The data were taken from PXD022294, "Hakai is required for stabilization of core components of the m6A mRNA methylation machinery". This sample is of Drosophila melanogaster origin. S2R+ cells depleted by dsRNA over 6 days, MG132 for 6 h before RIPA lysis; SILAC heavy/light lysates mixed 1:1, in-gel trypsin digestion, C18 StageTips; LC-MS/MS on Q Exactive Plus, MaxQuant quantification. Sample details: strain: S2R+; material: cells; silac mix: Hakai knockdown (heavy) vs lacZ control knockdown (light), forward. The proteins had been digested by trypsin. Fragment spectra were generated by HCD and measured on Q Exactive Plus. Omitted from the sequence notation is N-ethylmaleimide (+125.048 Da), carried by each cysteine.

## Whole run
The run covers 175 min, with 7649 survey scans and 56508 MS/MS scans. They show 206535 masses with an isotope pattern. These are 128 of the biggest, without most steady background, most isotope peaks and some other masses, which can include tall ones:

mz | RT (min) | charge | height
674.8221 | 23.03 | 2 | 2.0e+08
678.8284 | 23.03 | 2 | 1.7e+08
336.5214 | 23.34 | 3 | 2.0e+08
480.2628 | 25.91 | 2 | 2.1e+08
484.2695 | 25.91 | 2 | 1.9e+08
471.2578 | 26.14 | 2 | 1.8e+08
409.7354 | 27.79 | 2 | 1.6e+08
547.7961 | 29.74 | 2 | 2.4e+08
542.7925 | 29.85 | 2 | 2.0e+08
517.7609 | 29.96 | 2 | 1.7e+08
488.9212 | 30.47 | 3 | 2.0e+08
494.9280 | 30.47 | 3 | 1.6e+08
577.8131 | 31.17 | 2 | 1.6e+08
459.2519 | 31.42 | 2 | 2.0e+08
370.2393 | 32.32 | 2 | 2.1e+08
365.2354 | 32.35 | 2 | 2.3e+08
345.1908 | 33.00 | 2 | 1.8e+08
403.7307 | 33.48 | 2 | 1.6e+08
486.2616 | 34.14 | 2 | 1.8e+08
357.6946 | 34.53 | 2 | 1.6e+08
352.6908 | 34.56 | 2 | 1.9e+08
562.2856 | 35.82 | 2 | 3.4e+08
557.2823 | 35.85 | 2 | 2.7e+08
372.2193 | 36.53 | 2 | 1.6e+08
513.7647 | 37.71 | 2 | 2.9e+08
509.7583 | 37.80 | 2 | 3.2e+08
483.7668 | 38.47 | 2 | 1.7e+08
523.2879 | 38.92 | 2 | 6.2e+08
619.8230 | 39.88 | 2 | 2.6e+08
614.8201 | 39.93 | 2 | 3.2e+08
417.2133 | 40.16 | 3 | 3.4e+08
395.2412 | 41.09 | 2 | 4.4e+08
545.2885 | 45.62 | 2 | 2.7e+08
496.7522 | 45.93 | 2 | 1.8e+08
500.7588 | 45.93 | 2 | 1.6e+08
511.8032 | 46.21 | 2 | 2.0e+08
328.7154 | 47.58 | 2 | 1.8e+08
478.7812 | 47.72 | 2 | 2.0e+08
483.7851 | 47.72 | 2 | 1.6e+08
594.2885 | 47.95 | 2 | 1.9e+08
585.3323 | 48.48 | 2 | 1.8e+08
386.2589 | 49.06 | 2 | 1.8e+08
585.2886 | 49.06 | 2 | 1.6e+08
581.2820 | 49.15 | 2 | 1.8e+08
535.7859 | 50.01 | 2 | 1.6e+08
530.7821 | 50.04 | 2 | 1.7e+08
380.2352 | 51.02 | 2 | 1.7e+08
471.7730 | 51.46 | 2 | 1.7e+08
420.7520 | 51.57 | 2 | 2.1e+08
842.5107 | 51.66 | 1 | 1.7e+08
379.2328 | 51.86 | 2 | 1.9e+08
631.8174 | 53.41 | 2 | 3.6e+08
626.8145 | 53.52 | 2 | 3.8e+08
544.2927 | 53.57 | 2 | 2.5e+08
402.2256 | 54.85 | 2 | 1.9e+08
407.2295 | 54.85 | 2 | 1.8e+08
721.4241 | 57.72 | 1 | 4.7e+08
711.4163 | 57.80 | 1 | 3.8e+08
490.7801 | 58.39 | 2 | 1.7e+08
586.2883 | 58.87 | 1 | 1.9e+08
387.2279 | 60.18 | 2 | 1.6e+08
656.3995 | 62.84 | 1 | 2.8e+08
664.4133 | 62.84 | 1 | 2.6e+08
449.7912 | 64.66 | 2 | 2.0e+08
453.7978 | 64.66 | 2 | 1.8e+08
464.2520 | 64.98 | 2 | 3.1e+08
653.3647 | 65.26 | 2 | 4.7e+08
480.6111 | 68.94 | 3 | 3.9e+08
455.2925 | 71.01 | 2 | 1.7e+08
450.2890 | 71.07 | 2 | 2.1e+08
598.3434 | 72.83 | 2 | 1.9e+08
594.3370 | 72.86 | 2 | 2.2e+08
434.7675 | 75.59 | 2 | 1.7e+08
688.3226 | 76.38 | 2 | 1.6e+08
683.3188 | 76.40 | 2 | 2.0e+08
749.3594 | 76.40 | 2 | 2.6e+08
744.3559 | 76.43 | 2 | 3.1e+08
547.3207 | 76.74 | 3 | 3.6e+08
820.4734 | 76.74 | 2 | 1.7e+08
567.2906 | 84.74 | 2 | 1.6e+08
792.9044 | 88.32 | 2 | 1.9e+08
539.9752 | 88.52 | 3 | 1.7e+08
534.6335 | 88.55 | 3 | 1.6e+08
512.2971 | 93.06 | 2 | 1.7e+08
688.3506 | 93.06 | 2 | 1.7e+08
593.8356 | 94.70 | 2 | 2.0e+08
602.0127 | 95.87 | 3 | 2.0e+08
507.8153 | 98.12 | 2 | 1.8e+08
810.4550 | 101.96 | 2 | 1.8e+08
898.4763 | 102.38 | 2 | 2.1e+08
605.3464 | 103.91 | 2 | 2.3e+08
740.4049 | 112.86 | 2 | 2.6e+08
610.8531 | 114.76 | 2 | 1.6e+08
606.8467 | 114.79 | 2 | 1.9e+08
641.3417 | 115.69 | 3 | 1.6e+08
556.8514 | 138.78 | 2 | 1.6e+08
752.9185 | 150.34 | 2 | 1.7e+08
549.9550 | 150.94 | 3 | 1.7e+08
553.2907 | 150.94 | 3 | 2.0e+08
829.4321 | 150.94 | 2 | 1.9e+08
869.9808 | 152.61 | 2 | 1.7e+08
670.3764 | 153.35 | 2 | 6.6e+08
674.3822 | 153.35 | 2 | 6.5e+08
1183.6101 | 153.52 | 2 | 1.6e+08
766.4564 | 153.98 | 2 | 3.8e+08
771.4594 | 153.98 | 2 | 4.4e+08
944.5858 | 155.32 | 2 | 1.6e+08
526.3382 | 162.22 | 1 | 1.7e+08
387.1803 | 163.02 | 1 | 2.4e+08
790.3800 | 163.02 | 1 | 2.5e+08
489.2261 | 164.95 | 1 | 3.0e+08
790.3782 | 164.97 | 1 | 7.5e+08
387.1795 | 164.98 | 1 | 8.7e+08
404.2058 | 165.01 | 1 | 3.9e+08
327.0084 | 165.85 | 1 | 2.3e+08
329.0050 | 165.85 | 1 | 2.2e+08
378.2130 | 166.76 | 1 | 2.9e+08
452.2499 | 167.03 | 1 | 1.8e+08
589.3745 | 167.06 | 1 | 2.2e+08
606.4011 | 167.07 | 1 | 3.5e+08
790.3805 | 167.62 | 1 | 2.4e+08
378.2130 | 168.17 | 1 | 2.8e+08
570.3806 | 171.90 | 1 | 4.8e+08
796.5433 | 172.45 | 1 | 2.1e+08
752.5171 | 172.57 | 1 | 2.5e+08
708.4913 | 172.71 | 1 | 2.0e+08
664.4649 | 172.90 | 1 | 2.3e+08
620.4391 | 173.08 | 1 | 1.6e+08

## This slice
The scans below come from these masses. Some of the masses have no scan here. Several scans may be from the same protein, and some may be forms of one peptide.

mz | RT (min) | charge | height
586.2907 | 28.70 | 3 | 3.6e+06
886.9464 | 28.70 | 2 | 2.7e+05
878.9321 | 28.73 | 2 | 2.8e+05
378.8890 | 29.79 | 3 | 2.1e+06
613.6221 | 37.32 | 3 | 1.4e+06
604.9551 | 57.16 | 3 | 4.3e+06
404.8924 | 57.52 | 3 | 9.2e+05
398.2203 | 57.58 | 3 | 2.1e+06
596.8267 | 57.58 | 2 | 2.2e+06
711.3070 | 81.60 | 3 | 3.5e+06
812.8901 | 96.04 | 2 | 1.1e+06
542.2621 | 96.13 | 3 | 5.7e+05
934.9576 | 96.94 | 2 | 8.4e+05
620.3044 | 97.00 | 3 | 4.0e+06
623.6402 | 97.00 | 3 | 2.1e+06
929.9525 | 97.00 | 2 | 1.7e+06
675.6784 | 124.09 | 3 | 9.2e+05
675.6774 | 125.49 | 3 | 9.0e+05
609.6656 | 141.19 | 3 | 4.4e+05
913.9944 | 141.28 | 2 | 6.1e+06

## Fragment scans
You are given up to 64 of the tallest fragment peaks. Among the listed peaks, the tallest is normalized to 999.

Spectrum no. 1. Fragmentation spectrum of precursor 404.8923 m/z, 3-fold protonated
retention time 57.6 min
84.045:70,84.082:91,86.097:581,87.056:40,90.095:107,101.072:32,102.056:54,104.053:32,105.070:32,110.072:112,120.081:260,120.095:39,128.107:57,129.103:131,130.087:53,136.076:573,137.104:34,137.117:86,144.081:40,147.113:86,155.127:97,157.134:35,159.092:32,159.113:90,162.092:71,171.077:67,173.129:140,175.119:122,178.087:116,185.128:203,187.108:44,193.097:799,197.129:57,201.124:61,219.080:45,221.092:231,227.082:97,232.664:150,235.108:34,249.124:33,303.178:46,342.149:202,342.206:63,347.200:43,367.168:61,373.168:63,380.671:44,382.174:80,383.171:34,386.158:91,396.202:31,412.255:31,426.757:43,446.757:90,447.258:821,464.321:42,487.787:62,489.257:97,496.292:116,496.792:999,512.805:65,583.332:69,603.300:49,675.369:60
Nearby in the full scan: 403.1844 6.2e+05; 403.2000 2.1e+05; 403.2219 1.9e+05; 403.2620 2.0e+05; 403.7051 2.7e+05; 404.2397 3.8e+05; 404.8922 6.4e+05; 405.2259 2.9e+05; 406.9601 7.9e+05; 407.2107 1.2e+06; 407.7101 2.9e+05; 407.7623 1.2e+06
Candidate peptides:
1) GYVSINDIR(+10.01)R(+10.01): 95%
From: Glycerol-3-phosphate dehydrogenase (Gpo1, Q7K569)
Peak assignments:
84.045:70 ?,84.082:91 ?,86.097:581 L/I immonium,87.056:40 N immonium,90.095:107 ?,101.072:32 ?,102.056:54 ?,104.053:32 ?,105.070:32 ?,110.072:112 ?,120.081:260 ?,120.095:39 ?,128.107:57 ?,129.103:131 ?,130.087:53 ?,136.076:573 Y immonium,137.104:34 ?,137.117:86 ?,144.081:40 ?,147.113:86 ?,155.127:97 ?,157.134:35 ?,159.092:32 ?,159.113:90 internal VS-CO,162.092:71 ?,171.077:67 ?,173.129:140 internal SI-CO,175.119:122 ?,178.087:116 ?,185.128:203 y1,187.108:44 internal VS,193.097:799 a2,197.129:57 ?,201.124:61 internal SI,219.080:45 ?,221.092:231 b2,227.082:97 ?,232.664:150 y3^2,235.108:34 ?,249.124:33 ?,303.178:46 ?,342.149:202 ?,342.206:63 ?,347.200:43 y5^2,367.168:61 ?,373.168:63 ?,380.671:44 ?,382.174:80 ?,383.171:34 ?,386.158:91 ?,396.202:31 ?,412.255:31 ?,426.757:43 ?,446.757:90 ?,447.258:821 y7^2,464.321:42 y3,487.787:62 y8-H2O^2,489.257:97 ?,496.292:116 ?,496.792:999 y8^2,512.805:65 ?,583.332:69 ?,603.300:49 ?,675.369:60 ?

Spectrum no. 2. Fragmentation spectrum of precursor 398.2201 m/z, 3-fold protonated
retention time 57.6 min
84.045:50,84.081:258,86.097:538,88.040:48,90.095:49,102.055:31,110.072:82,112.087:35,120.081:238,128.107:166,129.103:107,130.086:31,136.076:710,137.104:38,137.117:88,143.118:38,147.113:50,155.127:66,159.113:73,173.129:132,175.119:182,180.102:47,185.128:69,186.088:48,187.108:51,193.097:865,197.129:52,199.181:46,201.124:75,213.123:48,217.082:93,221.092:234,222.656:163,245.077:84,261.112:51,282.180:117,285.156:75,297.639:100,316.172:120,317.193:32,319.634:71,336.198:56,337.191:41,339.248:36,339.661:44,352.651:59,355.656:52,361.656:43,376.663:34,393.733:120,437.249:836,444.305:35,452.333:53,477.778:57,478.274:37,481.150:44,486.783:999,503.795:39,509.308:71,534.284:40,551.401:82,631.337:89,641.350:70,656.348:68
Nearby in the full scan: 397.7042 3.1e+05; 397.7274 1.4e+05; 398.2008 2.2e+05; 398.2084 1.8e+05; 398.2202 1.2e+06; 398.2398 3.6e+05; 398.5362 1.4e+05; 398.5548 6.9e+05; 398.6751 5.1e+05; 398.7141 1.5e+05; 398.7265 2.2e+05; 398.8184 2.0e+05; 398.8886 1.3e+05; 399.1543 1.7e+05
Compared with scan 1, this peptide measures about 20.02 Da lighter. Recurring here: scan 1's b2. Shifted by that mass, divided by the ion's charge: that scan's y3 to 444.305, y3^2 to 222.656, y5^2 to 337.191, y7^2 to 437.249, y8^2 to 486.783.
Candidate peptides:
1) GYVSINDIRR: 99%
From: Glycerol-3-phosphate dehydrogenase (Gpo1, Q7K569)
Peak assignments:
84.045:50 ?,84.081:258 ?,86.097:538 L/I immonium,88.040:48 D immonium,90.095:49 ?,102.055:31 ?,110.072:82 ?,112.087:35 R-NH3 immonium,120.081:238 ?,128.107:166 ?,129.103:107 ?,130.086:31 ?,136.076:710 Y immonium,137.104:38 ?,137.117:88 ?,143.118:38 ?,147.113:50 ?,155.127:66 ?,159.113:73 internal VS-CO,173.129:132 internal SI-CO,175.119:182 y1,180.102:47 ?,185.128:69 ?,186.088:48 ?,187.108:51 internal VS,193.097:865 a2,197.129:52 ?,199.181:46 ?,201.124:75 internal SI,213.123:48 ?,217.082:93 ?,221.092:234 b2,222.656:163 y3^2,245.077:84 ?,261.112:51 ?,282.180:117 ?,285.156:75 ?,297.639:100 ?,316.172:120 ?,317.193:32 ?,319.634:71 ?,336.198:56 ?,337.191:41 y5^2,339.248:36 ?,339.661:44 ?,352.651:59 ?,355.656:52 ?,361.656:43 ?,376.663:34 ?,393.733:120 y6^2,437.249:836 y7^2,444.305:35 y3,452.333:53 ?,477.778:57 y8-H2O^2,478.274:37 y8-NH3^2,481.150:44 ?,486.783:999 y8^2,503.795:39 ?,509.308:71 ?,534.284:40 ?,551.401:82 ?,631.337:89 ?,641.350:70 ?,656.348:68 y5-NH3

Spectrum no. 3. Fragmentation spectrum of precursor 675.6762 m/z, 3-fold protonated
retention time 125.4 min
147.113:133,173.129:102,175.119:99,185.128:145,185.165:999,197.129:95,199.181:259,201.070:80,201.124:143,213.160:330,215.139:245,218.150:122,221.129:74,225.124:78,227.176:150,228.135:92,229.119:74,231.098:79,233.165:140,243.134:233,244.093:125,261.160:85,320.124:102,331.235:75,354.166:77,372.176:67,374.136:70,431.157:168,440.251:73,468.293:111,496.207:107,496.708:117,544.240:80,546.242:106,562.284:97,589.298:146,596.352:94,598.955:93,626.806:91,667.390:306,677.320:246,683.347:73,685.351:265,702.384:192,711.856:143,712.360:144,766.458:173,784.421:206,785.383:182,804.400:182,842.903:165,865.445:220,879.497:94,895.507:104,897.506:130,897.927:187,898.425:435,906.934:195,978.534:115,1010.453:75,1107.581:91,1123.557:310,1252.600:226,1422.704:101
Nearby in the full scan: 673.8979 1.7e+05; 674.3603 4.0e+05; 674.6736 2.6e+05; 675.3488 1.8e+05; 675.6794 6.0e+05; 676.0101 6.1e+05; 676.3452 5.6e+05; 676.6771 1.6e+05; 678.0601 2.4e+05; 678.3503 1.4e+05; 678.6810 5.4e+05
Candidate peptides:
1) LVQDFGLECEVAQHLAK: 99%
From: Glycerol-3-phosphate dehydrogenase (Gpo1, Q7K569)
Peak assignments:
147.113:133 y1,173.129:102 ?,175.119:99 ?,185.128:145 internal LA,185.165:999 a2,197.129:95 ?,199.181:259 ?,201.070:80 ?,201.124:143 y2-NH3,213.160:330 b2,215.139:245 internal LE-CO,218.150:122 y2,221.129:74 ?,225.124:78 internal LE-H2O,227.176:150 ?,228.135:92 internal VQ,229.119:74 internal EV,231.098:79 ?,233.165:140 ?,243.134:233 internal LE,244.093:125 internal QD,261.160:85 ?,320.124:102 internal DFG,331.235:75 y3,354.166:77 ?,372.176:67 ?,374.136:70 ?,431.157:168 ?,440.251:73 ?,468.293:111 y4,496.207:107 ?,496.708:117 ?,544.240:80 ?,546.242:106 ?,562.284:97 y9^2,589.298:146 ?,596.352:94 y5,598.955:93 ?,626.806:91 y10^2,667.390:306 y6,677.320:246 ?,683.347:73 y11^2,685.351:265 ?,702.384:192 ?,711.856:143 y12^2,712.360:144 y12^2 13C,766.458:173 y7,784.421:206 ?,785.383:182 ?,804.400:182 ?,842.903:165 y14^2,865.445:220 ?,879.497:94 ?,895.507:104 y8,897.506:130 ?,897.927:187 y15-H2O^2,898.425:435 y15-NH3^2,906.934:195 y15^2,978.534:115 ?,1010.453:75 ?,1107.581:91 ?,1123.557:310 y9,1252.600:226 y10,1422.704:101 y12

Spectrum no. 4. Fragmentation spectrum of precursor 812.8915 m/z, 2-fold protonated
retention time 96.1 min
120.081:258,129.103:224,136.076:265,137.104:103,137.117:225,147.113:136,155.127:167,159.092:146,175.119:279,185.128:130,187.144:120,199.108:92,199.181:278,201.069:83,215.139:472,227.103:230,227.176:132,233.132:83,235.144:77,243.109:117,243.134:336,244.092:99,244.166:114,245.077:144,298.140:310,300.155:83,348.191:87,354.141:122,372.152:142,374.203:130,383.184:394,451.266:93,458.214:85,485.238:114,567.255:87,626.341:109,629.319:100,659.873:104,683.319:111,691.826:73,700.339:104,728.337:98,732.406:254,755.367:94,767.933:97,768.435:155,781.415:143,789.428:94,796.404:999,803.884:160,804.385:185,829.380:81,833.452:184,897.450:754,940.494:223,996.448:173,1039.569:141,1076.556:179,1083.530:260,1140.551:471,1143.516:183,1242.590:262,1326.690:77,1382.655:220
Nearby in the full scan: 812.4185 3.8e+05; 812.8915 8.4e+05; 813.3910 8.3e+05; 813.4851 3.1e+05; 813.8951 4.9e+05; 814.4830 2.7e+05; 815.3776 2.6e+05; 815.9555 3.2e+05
Candidate peptides:
1) IEGGQGWTPTM(+15.99)YIR: 99%
From: Glycerol-3-phosphate dehydrogenase (Gpo1, Q7K569)
Peak assignments:
120.081:258 ?,129.103:224 ?,136.076:265 Y immonium,137.104:103 ?,137.117:225 ?,147.113:136 ?,155.127:167 ?,159.092:146 W immonium,175.119:279 y1,185.128:130 ?,187.144:120 ?,199.108:92 internal TP,199.181:278 ?,201.069:83 ?,215.139:472 a2,227.103:230 ?,227.176:132 ?,233.132:83 ?,235.144:77 ?,243.109:117 internal GGQ,243.134:336 b2,244.092:99 internal EGG,244.166:114 ?,245.077:144 ?,298.140:310 ?,300.155:83 b3,348.191:87 ?,354.141:122 ?,372.152:142 internal EGGQ,374.203:130 ?,383.184:394 ?,451.266:93 y3,458.214:85 ?,485.238:114 b5,567.255:87 ?,626.341:109 ?,629.319:100 ?,659.873:104 ?,683.319:111 y12-NH3^2,691.826:73 y12^2,700.339:104 a7,728.337:98 b7,732.406:254 y6-CH4SO,755.367:94 ?,767.933:97 ?,768.435:155 ?,781.415:143 ?,789.428:94 ?,796.404:999 y6,803.884:160 prec-H2O^2,804.385:185 prec-NH3^2,829.380:81 b8,833.452:184 y7-CH4SO,897.450:754 y7,940.494:223 ?,996.448:173 ?,1039.569:141 ?,1076.556:179 y9-CH4SO,1083.530:260 y8,1140.551:471 y9,1143.516:183 ?,1242.590:262 ?,1326.690:77 ?,1382.655:220 y12

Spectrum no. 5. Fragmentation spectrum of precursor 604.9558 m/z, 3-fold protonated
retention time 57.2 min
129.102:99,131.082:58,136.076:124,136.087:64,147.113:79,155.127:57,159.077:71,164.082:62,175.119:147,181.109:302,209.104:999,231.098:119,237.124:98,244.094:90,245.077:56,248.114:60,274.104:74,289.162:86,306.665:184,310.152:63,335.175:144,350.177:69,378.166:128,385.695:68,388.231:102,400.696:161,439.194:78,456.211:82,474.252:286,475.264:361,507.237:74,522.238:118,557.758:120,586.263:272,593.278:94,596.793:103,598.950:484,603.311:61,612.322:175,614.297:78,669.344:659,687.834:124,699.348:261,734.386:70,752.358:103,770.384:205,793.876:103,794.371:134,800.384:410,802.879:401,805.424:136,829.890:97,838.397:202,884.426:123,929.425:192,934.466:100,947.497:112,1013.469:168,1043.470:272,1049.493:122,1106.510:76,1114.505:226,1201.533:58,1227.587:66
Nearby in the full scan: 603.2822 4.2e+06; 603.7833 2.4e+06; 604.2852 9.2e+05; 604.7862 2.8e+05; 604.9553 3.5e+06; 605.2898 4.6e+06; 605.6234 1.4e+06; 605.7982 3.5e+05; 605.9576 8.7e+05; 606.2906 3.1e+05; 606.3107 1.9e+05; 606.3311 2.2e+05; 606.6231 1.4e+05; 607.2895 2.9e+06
Candidate peptides:
1) HATEFLANEMGHSVNR: 99%
From: Glycerol-3-phosphate dehydrogenase (Gpo1, Q7K569)
Peak assignments:
129.102:99 ?,131.082:58 ?,136.076:124 ?,136.087:64 ?,147.113:79 ?,155.127:57 ?,159.077:71 ?,164.082:62 ?,175.119:147 y1,181.109:302 a2,209.104:999 b2,231.098:119 internal TE,237.124:98 ?,244.094:90 internal NE,245.077:56 ?,248.114:60 ?,274.104:74 ?,289.162:86 y2,306.665:184 y5^2,310.152:63 b3,335.175:144 y6^2,350.177:69 b6^2,378.166:128 internal TEF,385.695:68 b7^2,388.231:102 y3,400.696:161 y7^2,439.194:78 b4,456.211:82 y8-H2O^2,474.252:286 ?,475.264:361 y4,507.237:74 b9^2,522.238:118 y9^2,557.758:120 y10^2,586.263:272 b5,593.278:94 ?,596.793:103 ?,598.950:484 prec-H2O^3,603.311:61 ?,612.322:175 y5,614.297:78 y11^2,669.344:659 y6,687.834:124 y12^2,699.348:261 b6,734.386:70 ?,752.358:103 y13^2,770.384:205 b7,793.876:103 y14-H2O^2,794.371:134 y14-NH3^2,800.384:410 y7,802.879:401 y14^2,805.424:136 ?,829.890:97 y15-NH3^2,838.397:202 y15^2,884.426:123 b8,929.425:192 y8,934.466:100 ?,947.497:112 ?,1013.469:168 b9,1043.470:272 y9,1049.493:122 ?,1106.510:76 ?,1114.505:226 y10,1201.533:58 b11,1227.587:66 y11

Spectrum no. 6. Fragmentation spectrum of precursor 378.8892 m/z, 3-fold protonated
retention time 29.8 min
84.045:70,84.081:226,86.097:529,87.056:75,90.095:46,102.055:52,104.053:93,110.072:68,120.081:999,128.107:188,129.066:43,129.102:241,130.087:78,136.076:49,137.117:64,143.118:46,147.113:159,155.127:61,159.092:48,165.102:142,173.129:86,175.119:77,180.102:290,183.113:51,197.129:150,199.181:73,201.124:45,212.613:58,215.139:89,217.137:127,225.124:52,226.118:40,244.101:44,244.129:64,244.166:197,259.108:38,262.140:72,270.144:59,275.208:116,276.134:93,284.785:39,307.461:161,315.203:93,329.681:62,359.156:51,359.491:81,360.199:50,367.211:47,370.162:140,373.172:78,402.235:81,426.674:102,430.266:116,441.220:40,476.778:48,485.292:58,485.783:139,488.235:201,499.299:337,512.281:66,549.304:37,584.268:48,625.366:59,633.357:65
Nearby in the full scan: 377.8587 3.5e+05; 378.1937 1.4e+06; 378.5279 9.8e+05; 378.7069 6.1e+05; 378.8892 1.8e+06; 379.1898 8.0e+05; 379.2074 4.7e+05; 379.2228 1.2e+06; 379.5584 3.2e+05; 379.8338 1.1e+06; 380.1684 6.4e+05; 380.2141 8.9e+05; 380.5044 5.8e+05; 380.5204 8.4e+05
Candidate peptides:
1) FQLIDKDKK: 98%
From: Glycerol-3-phosphate dehydrogenase (Gpo1, Q7K569)
Peak assignments:
84.045:70 Q-NH3 immonium,84.081:226 K-NH3 immonium,86.097:529 L/I immonium,87.056:75 ?,90.095:46 ?,102.055:52 ?,104.053:93 ?,110.072:68 ?,120.081:999 F immonium,128.107:188 ?,129.066:43 ?,129.102:241 y1-H2O,130.087:78 y1-NH3,136.076:49 ?,137.117:64 ?,143.118:46 ?,147.113:159 y1,155.127:61 ?,159.092:48 ?,165.102:142 ?,173.129:86 ?,175.119:77 ?,180.102:290 ?,183.113:51 ?,197.129:150 ?,199.181:73 ?,201.124:45 ?,212.613:58 ?,215.139:89 ?,217.137:127 ?,225.124:52 ?,226.118:40 ?,244.101:44 ?,244.129:64 ?,244.166:197 ?,259.108:38 b2-NH3,262.140:72 ?,270.144:59 ?,275.208:116 y2,276.134:93 b2,284.785:39 ?,307.461:161 ?,315.203:93 ?,329.681:62 ?,359.156:51 internal DKD,359.491:81 ?,360.199:50 ?,367.211:47 ?,370.162:140 ?,373.172:78 ?,402.235:81 ?,426.674:102 ?,430.266:116 y7^2,441.220:40 ?,476.778:48 ?,485.292:58 y8-H2O^2,485.783:139 y8-NH3^2,488.235:201 ?,499.299:337 ?,512.281:66 ?,549.304:37 ?,584.268:48 ?,625.366:59 ?,633.357:65 y5
Probably co-isolated: KDEPNFSAPK [z=3] - b2 244.129, y2 244.166, y3 315.203, b3 373.172, y4 402.235, y5 549.304, b5 584.268

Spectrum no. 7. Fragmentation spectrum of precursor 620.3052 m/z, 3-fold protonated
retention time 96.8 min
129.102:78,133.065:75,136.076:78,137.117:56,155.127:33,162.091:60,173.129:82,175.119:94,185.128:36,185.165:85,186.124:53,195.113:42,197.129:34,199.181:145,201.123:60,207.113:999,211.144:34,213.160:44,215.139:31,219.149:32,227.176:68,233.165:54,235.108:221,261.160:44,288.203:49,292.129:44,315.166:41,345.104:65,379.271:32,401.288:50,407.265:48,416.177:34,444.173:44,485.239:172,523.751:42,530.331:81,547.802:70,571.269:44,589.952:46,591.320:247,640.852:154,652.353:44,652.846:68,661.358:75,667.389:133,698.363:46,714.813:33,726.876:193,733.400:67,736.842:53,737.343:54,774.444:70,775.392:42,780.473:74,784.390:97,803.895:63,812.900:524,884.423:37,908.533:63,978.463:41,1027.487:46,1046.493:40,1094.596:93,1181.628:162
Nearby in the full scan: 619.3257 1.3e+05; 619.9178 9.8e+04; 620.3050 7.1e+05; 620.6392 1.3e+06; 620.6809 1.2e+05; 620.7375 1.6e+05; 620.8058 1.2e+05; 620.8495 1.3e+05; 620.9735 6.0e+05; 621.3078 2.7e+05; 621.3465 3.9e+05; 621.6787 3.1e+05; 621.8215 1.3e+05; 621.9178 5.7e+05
Candidate peptides:
1) SFGDGDVSGEQLHEILR: 99%
From: Glycerol-3-phosphate dehydrogenase (Gpo1, Q7K569)
Peak assignments:
129.102:78 ?,133.065:75 ?,136.076:78 ?,137.117:56 ?,155.127:33 ?,162.091:60 ?,173.129:82 ?,175.119:94 y1,185.128:36 ?,185.165:85 ?,186.124:53 ?,195.113:42 ?,197.129:34 ?,199.181:145 internal IL-CO,201.123:60 ?,207.113:999 a2,211.144:34 ?,213.160:44 ?,215.139:31 ?,219.149:32 ?,227.176:68 internal IL,233.165:54 ?,235.108:221 b2,261.160:44 ?,288.203:49 y2,292.129:44 b3,315.166:41 ?,345.104:65 internal GDGD,379.271:32 ?,401.288:50 y3,407.265:48 ?,416.177:34 ?,444.173:44 ?,485.239:172 ?,523.751:42 ?,530.331:81 y4,547.802:70 y9^2,571.269:44 ?,589.952:46 ?,591.320:247 y10^2,640.852:154 y11^2,652.353:44 ?,652.846:68 ?,661.358:75 ?,667.389:133 y5,698.363:46 y12^2,714.813:33 ?,726.876:193 y13^2,733.400:67 ?,736.842:53 ?,737.343:54 ?,774.444:70 ?,775.392:42 ?,780.473:74 y6,784.390:97 y14^2,803.895:63 y15-H2O^2,812.900:524 y15^2,884.423:37 ?,908.533:63 y7,978.463:41 ?,1027.487:46 ?,1046.493:40 ?,1094.596:93 y9,1181.628:162 y10

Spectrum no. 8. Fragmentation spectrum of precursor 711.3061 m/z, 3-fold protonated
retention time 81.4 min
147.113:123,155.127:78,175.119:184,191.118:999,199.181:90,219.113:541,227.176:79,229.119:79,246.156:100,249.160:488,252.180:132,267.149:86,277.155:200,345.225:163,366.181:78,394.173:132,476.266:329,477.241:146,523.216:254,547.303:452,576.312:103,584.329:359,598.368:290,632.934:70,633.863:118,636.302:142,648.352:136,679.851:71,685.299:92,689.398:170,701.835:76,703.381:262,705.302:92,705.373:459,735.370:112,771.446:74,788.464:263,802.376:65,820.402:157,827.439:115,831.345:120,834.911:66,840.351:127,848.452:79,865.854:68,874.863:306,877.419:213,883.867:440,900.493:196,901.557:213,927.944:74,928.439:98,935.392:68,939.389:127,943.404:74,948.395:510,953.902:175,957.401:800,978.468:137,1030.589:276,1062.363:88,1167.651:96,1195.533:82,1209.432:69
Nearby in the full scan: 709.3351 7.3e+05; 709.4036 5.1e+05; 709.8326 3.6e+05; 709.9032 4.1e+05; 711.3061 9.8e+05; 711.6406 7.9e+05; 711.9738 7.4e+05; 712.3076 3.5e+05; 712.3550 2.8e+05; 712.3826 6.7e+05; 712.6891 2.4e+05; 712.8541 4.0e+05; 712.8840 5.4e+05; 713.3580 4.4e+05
Candidate peptides: unidentified

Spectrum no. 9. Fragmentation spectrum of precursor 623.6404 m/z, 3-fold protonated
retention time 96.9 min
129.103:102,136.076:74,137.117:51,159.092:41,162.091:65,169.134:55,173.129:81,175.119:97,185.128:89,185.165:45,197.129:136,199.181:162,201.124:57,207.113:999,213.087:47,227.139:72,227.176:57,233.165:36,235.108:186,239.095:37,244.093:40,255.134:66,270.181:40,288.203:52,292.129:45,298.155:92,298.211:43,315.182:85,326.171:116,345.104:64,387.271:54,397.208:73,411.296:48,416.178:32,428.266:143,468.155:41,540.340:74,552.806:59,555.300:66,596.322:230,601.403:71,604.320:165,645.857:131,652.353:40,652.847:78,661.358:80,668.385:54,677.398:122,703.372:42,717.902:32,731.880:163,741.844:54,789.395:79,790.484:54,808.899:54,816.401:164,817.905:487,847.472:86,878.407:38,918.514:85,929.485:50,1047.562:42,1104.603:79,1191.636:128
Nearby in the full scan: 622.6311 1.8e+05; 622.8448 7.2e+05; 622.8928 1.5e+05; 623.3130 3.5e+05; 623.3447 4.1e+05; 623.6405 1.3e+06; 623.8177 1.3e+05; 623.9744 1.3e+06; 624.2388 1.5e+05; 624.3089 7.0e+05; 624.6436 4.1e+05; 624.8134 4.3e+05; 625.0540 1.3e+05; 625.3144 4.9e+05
Compared with scan 7, the neutral mass is about 10.01 Da heavier. The peaks in common include scan 7's b2 and b3. Moved by the same mass: scan 7's y1 to 185.128, y2 to 298.211, y3 to 411.296, y4 to 540.340, y5 to 677.398.
Candidate peptides:
1) SFGDGDVSGEQLHEILR(+10.01): 99%
From: Glycerol-3-phosphate dehydrogenase (Gpo1, Q7K569)
Peak assignments:
129.103:102 ?,136.076:74 ?,137.117:51 ?,159.092:41 ?,162.091:65 ?,169.134:55 ?,173.129:81 ?,175.119:97 ?,185.128:89 y1,185.165:45 ?,197.129:136 ?,199.181:162 internal IL-CO,201.124:57 ?,207.113:999 a2,213.087:47 ?,227.139:72 ?,227.176:57 internal IL,233.165:36 ?,235.108:186 b2,239.095:37 ?,244.093:40 ?,255.134:66 ?,270.181:40 ?,288.203:52 ?,292.129:45 b3,298.155:92 ?,298.211:43 y2,315.182:85 ?,326.171:116 ?,345.104:64 internal GDGD,387.271:54 ?,397.208:73 ?,411.296:48 y3,416.178:32 ?,428.266:143 ?,468.155:41 ?,540.340:74 y4,552.806:59 y9^2,555.300:66 ?,596.322:230 y10^2,601.403:71 ?,604.320:165 ?,645.857:131 y11^2,652.353:40 ?,652.847:78 ?,661.358:80 ?,668.385:54 ?,677.398:122 y5,703.372:42 y12^2,717.902:32 ?,731.880:163 y13^2,741.844:54 ?,789.395:79 y14^2,790.484:54 y6,808.899:54 y15-H2O^2,816.401:164 ?,817.905:487 y15^2,847.472:86 ?,878.407:38 ?,918.514:85 ?,929.485:50 ?,1047.562:42 ?,1104.603:79 y9,1191.636:128 y10

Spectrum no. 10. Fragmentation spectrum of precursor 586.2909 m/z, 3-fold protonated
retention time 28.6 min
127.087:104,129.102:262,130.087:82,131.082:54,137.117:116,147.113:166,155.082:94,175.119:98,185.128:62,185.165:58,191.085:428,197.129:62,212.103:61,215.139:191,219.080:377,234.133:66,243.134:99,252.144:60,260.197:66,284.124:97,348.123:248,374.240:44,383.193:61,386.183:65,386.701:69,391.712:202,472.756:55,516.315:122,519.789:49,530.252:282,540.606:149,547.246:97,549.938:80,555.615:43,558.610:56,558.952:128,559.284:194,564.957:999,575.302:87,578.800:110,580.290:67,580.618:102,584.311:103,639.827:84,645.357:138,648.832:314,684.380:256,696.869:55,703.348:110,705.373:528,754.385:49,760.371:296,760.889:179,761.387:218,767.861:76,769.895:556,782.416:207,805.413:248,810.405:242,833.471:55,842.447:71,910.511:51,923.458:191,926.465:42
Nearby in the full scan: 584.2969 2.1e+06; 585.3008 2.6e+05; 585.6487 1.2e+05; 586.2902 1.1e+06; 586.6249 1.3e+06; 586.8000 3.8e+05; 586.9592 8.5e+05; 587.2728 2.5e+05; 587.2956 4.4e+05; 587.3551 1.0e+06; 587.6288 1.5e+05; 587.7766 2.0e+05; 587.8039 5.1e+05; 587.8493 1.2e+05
Candidate peptides:
1) M(+15.99)AELEEQKHEAANLK: 99%
From: Glycerol-3-phosphate dehydrogenase (Gpo1, Q7K569)
Peak assignments:
127.087:104 ?,129.102:262 y1-H2O,130.087:82 y1-NH3,131.082:54 ?,137.117:116 ?,147.113:166 y1,155.082:94 b2-CH4SO,175.119:98 ?,185.128:62 ?,185.165:58 ?,191.085:428 a2,197.129:62 ?,212.103:61 ?,215.139:191 internal EL-CO,219.080:377 b2,234.133:66 ?,243.134:99 internal EL,252.144:60 ?,260.197:66 y2,284.124:97 b3-CH4SO,348.123:248 b3,374.240:44 y3,383.193:61 ?,386.183:65 ?,386.701:69 ?,391.712:202 y7^2,472.756:55 ?,516.315:122 y5,519.789:49 y9^2,530.252:282 ?,540.606:149 ?,547.246:97 ?,549.938:80 ?,555.615:43 ?,558.610:56 ?,558.952:128 ?,559.284:194 ?,564.957:999 prec-CH4SO^3,575.302:87 y10-H2O^2,578.800:110 ?,580.290:67 prec-H2O^3,580.618:102 prec-NH3^3,584.311:103 y10^2,639.827:84 y11-H2O^2,645.357:138 y6,648.832:314 y11^2,684.380:256 ?,696.869:55 ?,703.348:110 ?,705.373:528 y12^2,754.385:49 ?,760.371:296 ?,760.889:179 y13-H2O^2,761.387:218 y13-NH3^2,767.861:76 ?,769.895:556 y13^2,782.416:207 y7,805.413:248 y14^2,810.405:242 ?,833.471:55 ?,842.447:71 ?,910.511:51 y8,923.458:191 ?,926.465:42 ?

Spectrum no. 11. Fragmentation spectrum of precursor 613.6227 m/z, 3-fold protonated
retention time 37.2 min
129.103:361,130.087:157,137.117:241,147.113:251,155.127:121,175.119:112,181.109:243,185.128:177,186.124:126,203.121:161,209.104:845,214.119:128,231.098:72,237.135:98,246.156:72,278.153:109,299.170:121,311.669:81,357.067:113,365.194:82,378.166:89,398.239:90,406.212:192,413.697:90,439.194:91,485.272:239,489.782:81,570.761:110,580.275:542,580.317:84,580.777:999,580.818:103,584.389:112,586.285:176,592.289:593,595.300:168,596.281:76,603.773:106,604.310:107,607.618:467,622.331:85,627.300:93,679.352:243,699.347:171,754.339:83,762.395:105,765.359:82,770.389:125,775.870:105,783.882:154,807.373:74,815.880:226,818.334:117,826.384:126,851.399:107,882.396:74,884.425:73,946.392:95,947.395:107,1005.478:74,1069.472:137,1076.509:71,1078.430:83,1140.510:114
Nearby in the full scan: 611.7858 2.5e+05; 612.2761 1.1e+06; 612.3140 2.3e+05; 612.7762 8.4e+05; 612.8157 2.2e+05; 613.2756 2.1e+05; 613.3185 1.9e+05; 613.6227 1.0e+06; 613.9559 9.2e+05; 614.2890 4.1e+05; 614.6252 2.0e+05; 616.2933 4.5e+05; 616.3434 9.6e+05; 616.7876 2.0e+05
Relative to scan 5, the neutral mass is about 26.00 Da heavier. The peaks in common include that scan's b2, b4, b6, b7 and b8. Shifted by that mass, divided by the ion's charge: that scan's y7 to 826.384, y7^2 to 413.697, y9 to 1069.472, y10 to 1140.510, y10^2 to 570.761.
Candidate peptides:
1) HATEFLANEM(+15.99)GHSVNR(+10.01): 99%
From: Glycerol-3-phosphate dehydrogenase (Gpo1, Q7K569)
Peak assignments:
129.103:361 ?,130.087:157 ?,137.117:241 ?,147.113:251 ?,155.127:121 ?,175.119:112 ?,181.109:243 a2,185.128:177 y1,186.124:126 ?,203.121:161 ?,209.104:845 b2,214.119:128 ?,231.098:72 ?,237.135:98 ?,246.156:72 ?,278.153:109 ?,299.170:121 y2,311.669:81 y5^2,357.067:113 ?,365.194:82 ?,378.166:89 internal TEF,398.239:90 y3,406.212:192 ?,413.697:90 y7^2,439.194:91 b4,485.272:239 y4,489.782:81 ?,570.761:110 y10^2,580.275:542 ?,580.317:84 ?,580.777:999 ?,580.818:103 ?,584.389:112 ?,586.285:176 ?,592.289:593 prec-CH4SO^3,595.300:168 y11-CH4SO^2,596.281:76 ?,603.773:106 ?,604.310:107 ?,607.618:467 prec-H2O^3,622.331:85 y5,627.300:93 y11^2,679.352:243 y6,699.347:171 b6,754.339:83 ?,762.395:105 ?,765.359:82 y13^2,770.389:125 b7,775.870:105 ?,783.882:154 y14-CH4SO^2,807.373:74 y14-NH3^2,815.880:226 y14^2,818.334:117 ?,826.384:126 y7,851.399:107 y15^2,882.396:74 ?,884.425:73 b8,946.392:95 ?,947.395:107 ?,1005.478:74 y9-CH4SO,1069.472:137 y9,1076.509:71 y10-CH4SO,1078.430:83 ?,1140.510:114 y10

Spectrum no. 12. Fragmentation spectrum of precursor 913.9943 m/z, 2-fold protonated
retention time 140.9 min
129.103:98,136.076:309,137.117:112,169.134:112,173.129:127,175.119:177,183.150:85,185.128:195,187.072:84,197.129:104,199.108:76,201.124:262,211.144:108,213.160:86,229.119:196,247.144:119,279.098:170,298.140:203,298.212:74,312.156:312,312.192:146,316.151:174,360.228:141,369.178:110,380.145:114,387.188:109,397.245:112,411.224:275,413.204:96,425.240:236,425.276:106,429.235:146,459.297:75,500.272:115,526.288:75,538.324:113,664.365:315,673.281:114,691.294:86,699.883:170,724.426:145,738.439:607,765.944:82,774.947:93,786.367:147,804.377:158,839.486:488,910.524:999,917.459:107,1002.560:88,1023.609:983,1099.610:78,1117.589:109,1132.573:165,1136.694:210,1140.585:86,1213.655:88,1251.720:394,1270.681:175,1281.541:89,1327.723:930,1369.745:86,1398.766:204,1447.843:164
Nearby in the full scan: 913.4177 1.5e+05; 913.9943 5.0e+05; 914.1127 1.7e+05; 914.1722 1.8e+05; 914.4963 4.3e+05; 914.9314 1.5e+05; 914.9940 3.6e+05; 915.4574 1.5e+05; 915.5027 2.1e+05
Candidate peptides:
1) DISIAPLDSSDQALILR: 90%
From: LD30826p (Dmel\CG7536, Q9VWZ2)
Peak assignments:
129.103:98 ?,136.076:309 ?,137.117:112 ?,169.134:112 ?,173.129:127 ?,175.119:177 y1,183.150:85 ?,185.128:195 ?,187.072:84 ?,197.129:104 ?,199.108:76 ?,201.124:262 a2,211.144:108 ?,213.160:86 ?,229.119:196 b2,247.144:119 ?,279.098:170 ?,298.140:203 b3-H2O,298.212:74 internal ALI,312.156:312 ?,312.192:146 ?,316.151:174 b3,360.228:141 ?,369.178:110 ?,380.145:114 ?,387.188:109 ?,397.245:112 ?,411.224:275 b4-H2O,413.204:96 internal PLDS,425.240:236 ?,425.276:106 ?,429.235:146 b4,459.297:75 ?,500.272:115 b5,526.288:75 ?,538.324:113 ?,664.365:315 y12^2,673.281:114 ?,691.294:86 ?,699.883:170 y13^2,724.426:145 ?,738.439:607 ?,765.944:82 ?,774.947:93 ?,786.367:147 ?,804.377:158 ?,839.486:488 ?,910.524:999 ?,917.459:107 ?,1002.560:88 y9,1023.609:983 ?,1099.610:78 ?,1117.589:109 y10,1132.573:165 ?,1136.694:210 ?,1140.585:86 ?,1213.655:88 ?,1251.720:394 ?,1270.681:175 ?,1281.541:89 ?,1327.723:930 y12,1369.745:86 ?,1398.766:204 y13,1447.843:164 ?

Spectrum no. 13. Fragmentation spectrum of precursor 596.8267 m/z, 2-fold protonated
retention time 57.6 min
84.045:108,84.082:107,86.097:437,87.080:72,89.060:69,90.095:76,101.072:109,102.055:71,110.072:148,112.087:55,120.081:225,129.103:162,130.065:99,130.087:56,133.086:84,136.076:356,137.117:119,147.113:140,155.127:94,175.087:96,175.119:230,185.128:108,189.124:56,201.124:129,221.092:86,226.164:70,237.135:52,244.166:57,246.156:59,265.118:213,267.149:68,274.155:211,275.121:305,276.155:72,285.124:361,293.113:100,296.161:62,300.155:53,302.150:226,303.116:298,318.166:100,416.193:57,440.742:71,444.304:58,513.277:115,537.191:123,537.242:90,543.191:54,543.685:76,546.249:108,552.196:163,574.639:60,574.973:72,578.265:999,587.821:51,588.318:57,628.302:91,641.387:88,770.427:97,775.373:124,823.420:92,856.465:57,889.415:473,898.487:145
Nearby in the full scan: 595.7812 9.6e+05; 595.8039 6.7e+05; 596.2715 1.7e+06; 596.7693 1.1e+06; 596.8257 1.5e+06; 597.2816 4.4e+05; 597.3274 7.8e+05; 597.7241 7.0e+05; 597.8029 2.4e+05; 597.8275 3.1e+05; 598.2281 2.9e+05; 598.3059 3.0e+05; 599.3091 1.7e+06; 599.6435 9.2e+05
The same neutral mass as scan 2, in a different charge state and at about the same time. Recurring here: scan 2's b2, y1 and y3.
Candidate peptides:
1) GYVSINDIRR: 80%
From: Glycerol-3-phosphate dehydrogenase (Gpo1, Q7K569), if the peptide is right
Peak assignments:
84.045:108 ?,84.082:107 ?,86.097:437 L/I immonium,87.080:72 ?,89.060:69 ?,90.095:76 ?,101.072:109 ?,102.055:71 ?,110.072:148 ?,112.087:55 R-NH3 immonium,120.081:225 ?,129.103:162 ?,130.065:99 ?,130.087:56 ?,133.086:84 ?,136.076:356 Y immonium,137.117:119 ?,147.113:140 ?,155.127:94 ?,175.087:96 ?,175.119:230 y1,185.128:108 ?,189.124:56 ?,201.124:129 ?,221.092:86 b2,226.164:70 ?,237.135:52 ?,244.166:57 ?,246.156:59 ?,265.118:213 ?,267.149:68 ?,274.155:211 ?,275.121:305 ?,276.155:72 ?,285.124:361 ?,293.113:100 ?,296.161:62 ?,300.155:53 ?,302.150:226 b3-H2O,303.116:298 ?,318.166:100 ?,416.193:57 ?,440.742:71 ?,444.304:58 y3,513.277:115 ?,537.191:123 ?,537.242:90 ?,543.191:54 ?,543.685:76 ?,546.249:108 ?,552.196:163 ?,574.639:60 ?,574.973:72 ?,578.265:999 ?,587.821:51 prec-H2O^2,588.318:57 prec-NH3^2,628.302:91 ?,641.387:88 ?,770.427:97 ?,775.373:124 ?,823.420:92 ?,856.465:57 y7-NH3,889.415:473 ?,898.487:145 ?

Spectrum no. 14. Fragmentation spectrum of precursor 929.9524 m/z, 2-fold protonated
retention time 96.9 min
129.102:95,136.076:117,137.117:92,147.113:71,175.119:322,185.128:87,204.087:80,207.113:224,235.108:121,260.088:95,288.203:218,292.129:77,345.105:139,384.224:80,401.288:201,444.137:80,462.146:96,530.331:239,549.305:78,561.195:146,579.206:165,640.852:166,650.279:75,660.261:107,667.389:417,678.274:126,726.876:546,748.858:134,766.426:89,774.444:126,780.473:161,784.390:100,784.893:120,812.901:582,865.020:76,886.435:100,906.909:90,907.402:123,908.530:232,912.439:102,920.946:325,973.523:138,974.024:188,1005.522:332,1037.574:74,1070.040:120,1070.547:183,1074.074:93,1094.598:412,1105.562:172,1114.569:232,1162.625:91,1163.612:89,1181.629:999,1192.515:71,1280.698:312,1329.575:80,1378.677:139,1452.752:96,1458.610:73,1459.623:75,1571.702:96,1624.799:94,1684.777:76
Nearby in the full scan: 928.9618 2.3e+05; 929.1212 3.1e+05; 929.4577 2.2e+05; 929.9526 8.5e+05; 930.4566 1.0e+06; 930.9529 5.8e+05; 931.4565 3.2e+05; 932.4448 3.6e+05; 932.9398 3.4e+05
The same neutral mass as scan 7, in a different charge state and at about the same time. Recurring here: that scan's y6, y7, y9, y10, y11^2, y13^2, y14^2 and y15^2.
Candidate peptides:
1) SFGDGDVSGEQLHEILR: 99%
From: Glycerol-3-phosphate dehydrogenase (Gpo1, Q7K569)
Peak assignments:
129.102:95 ?,136.076:117 ?,137.117:92 ?,147.113:71 ?,175.119:322 y1,185.128:87 ?,204.087:80 ?,207.113:224 a2,235.108:121 b2,260.088:95 ?,288.203:218 y2,292.129:77 b3,345.105:139 internal GDGD,384.224:80 ?,401.288:201 y3,444.137:80 ?,462.146:96 ?,530.331:239 y4,549.305:78 ?,561.195:146 b6-H2O,579.206:165 b6,640.852:166 y11^2,650.279:75 a7,660.261:107 b7-H2O,667.389:417 y5,678.274:126 b7,726.876:546 y13^2,748.858:134 ?,766.426:89 ?,774.444:126 ?,780.473:161 y6,784.390:100 y14^2,784.893:120 y14^2 13C,812.901:582 y15^2,865.020:76 ?,886.435:100 y16^2,906.909:90 ?,907.402:123 ?,908.530:232 y7,912.439:102 ?,920.946:325 prec-H2O^2,973.523:138 ?,974.024:188 ?,1005.522:332 ?,1037.574:74 y8,1070.040:120 ?,1070.547:183 ?,1074.074:93 ?,1094.598:412 y9,1105.562:172 ?,1114.569:232 ?,1162.625:91 ?,1163.612:89 y10-H2O,1181.629:999 y10,1192.515:71 b12,1280.698:312 y11,1329.575:80 b13,1378.677:139 ?,1452.752:96 y13,1458.610:73 b14,1459.623:75 b14 13C,1571.702:96 b15,1624.799:94 y15,1684.777:76 b16

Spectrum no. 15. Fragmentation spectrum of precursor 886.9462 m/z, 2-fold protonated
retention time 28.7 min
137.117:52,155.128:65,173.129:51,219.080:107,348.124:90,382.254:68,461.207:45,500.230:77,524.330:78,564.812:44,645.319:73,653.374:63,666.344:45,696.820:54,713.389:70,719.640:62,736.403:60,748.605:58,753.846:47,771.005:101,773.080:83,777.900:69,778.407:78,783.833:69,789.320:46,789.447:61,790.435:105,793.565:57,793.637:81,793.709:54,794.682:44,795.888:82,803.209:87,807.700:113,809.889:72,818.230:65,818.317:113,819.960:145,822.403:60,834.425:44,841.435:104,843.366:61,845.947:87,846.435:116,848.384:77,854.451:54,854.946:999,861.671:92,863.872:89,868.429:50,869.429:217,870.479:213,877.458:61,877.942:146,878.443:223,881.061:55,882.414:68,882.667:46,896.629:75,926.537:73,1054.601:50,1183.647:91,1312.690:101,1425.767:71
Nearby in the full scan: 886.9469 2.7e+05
Compared with scan 10, this peptide measures about 16.03 Da heavier. Shared peaks include scan 10's b2 and b3. Shifted by that mass, divided by the ion's charge: scan 10's y8 to 926.537, y12^2 to 713.389.
Candidate peptides:
1) M(+15.99)AELEEQK(+8.01)HEAANLK(+8.01): 99%
From: Glycerol-3-phosphate dehydrogenase (Gpo1, Q7K569)
Peak assignments:
137.117:52 y1-H2O,155.128:65 y1,173.129:51 ?,219.080:107 b2,348.124:90 b3,382.254:68 y3,461.207:45 b4,500.230:77 ?,524.330:78 y5,564.812:44 ?,645.319:73 ?,653.374:63 y6,666.344:45 ?,696.820:54 ?,713.389:70 y12^2,719.640:62 ?,736.403:60 ?,748.605:58 ?,753.846:47 ?,771.005:101 ?,773.080:83 ?,777.900:69 ?,778.407:78 ?,783.833:69 ?,789.320:46 ?,789.447:61 ?,790.435:105 y7,793.565:57 ?,793.637:81 ?,793.709:54 ?,794.682:44 ?,795.888:82 ?,803.209:87 ?,807.700:113 ?,809.889:72 b14^2,818.230:65 ?,818.317:113 ?,819.960:145 ?,822.403:60 ?,834.425:44 ?,841.435:104 ?,843.366:61 ?,845.947:87 ?,846.435:116 ?,848.384:77 ?,854.451:54 ?,854.946:999 prec-CH4SO^2,861.671:92 ?,863.872:89 ?,868.429:50 ?,869.429:217 ?,870.479:213 ?,877.458:61 ?,877.942:146 prec-H2O^2,878.443:223 prec-NH3^2,881.061:55 ?,882.414:68 ?,882.667:46 ?,896.629:75 ?,926.537:73 y8,1054.601:50 y9,1183.647:91 y10,1312.690:101 y11,1425.767:71 y12

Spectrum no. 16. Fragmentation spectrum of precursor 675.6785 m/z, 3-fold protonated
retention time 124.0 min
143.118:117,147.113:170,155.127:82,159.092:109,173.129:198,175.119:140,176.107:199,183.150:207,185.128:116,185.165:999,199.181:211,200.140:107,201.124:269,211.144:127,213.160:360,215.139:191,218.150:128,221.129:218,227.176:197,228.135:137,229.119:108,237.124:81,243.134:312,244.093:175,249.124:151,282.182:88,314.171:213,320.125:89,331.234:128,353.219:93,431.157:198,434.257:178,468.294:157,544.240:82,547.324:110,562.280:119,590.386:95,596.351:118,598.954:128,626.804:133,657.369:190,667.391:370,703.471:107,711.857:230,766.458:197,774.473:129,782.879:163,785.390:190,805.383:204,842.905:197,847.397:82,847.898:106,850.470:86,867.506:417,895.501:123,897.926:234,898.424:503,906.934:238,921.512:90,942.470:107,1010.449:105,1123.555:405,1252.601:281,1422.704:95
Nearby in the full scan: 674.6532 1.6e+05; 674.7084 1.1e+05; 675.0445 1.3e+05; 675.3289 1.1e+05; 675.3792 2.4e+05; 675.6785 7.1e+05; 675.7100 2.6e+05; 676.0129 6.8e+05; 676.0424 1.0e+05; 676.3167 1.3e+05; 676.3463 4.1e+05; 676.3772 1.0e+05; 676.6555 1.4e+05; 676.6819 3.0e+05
Same precursor as scan 3. The peaks in common include that scan's y9, y9^2, y10, y10^2, y12, y12^2, y14^2 and y15^2.
Candidate peptides:
1) LVQDFGLECEVAQHLAK: 99%
From: Glycerol-3-phosphate dehydrogenase (Gpo1, Q7K569)
Peak assignments:
143.118:117 ?,147.113:170 y1,155.127:82 ?,159.092:109 ?,173.129:198 ?,175.119:140 ?,176.107:199 ?,183.150:207 ?,185.128:116 internal LA,185.165:999 a2,199.181:211 ?,200.140:107 y2-H2O,201.124:269 y2-NH3,211.144:127 ?,213.160:360 b2,215.139:191 internal LE-CO,218.150:128 y2,221.129:218 ?,227.176:197 ?,228.135:137 internal VQ,229.119:108 internal EV,237.124:81 ?,243.134:312 internal LE,244.093:175 internal QD,249.124:151 ?,282.182:88 ?,314.171:213 ?,320.125:89 internal DFG,331.234:128 y3,353.219:93 ?,431.157:198 ?,434.257:178 ?,468.294:157 y4,544.240:82 ?,547.324:110 ?,562.280:119 y9^2,590.386:95 ?,596.351:118 y5,598.954:128 ?,626.804:133 y10^2,657.369:190 ?,667.391:370 y6,703.471:107 ?,711.857:230 y12^2,766.458:197 y7,774.473:129 ?,782.879:163 ?,785.390:190 y13^2,805.383:204 ?,842.905:197 y14^2,847.397:82 ?,847.898:106 b14^2,850.470:86 ?,867.506:417 ?,895.501:123 y8,897.926:234 y15-H2O^2,898.424:503 y15-NH3^2,906.934:238 y15^2,921.512:90 ?,942.470:107 ?,1010.449:105 ?,1123.555:405 y9,1252.601:281 y10,1422.704:95 y12

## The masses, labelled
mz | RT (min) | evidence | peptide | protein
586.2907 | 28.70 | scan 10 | M(+15.99)AELEEQKHEAANLK | Gpo1
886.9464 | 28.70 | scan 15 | M(+15.99)AELEEQK(+8.01)HEAANLK(+8.01) | Gpo1
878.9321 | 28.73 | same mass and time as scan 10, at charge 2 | M(+15.99)AELEEQKHEAANLK | Gpo1
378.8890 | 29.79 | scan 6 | FQLIDKDKK | Gpo1
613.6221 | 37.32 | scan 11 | HATEFLANEM(+15.99)GHSVNR(+10.01) | Gpo1
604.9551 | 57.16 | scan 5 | HATEFLANEMGHSVNR | Gpo1
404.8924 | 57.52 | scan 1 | GYVSINDIR(+10.01)R(+10.01) | Gpo1
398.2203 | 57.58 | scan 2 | GYVSINDIRR | Gpo1
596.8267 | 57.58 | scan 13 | GYVSINDIRR (uncertain) | Gpo1, if the peptide is right
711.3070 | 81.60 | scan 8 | unassigned | -
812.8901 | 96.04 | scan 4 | IEGGQGWTPTM(+15.99)YIR | Gpo1
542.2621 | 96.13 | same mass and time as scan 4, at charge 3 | IEGGQGWTPTM(+15.99)YIR | Gpo1
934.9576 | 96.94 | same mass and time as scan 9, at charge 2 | SFGDGDVSGEQLHEILR(+10.01) | Gpo1
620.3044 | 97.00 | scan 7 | SFGDGDVSGEQLHEILR | Gpo1
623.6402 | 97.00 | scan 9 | SFGDGDVSGEQLHEILR(+10.01) | Gpo1
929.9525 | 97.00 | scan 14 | SFGDGDVSGEQLHEILR | Gpo1
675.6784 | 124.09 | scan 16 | LVQDFGLECEVAQHLAK | Gpo1
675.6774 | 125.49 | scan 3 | LVQDFGLECEVAQHLAK | Gpo1
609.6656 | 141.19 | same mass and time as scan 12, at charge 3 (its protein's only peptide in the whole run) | DISIAPLDSSDQALILR | LD30826p (Q9VWZ2) (rests on one peptide)
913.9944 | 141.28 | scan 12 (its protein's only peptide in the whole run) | DISIAPLDSSDQALILR | LD30826p (Q9VWZ2) (rests on one peptide)

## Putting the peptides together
- Scans 1, 2, 3, 4, 5, 6, 7, 9, 10, 11, 14, 15 and 16: 7 peptides of Glycerol-3-phosphate dehydrogenase (Gpo1, Q7K569). These scans cover residues 464-494, 589-604, 626-644, 648-664 and 699-713 of its 724 residues. Scan 13 may belong here too.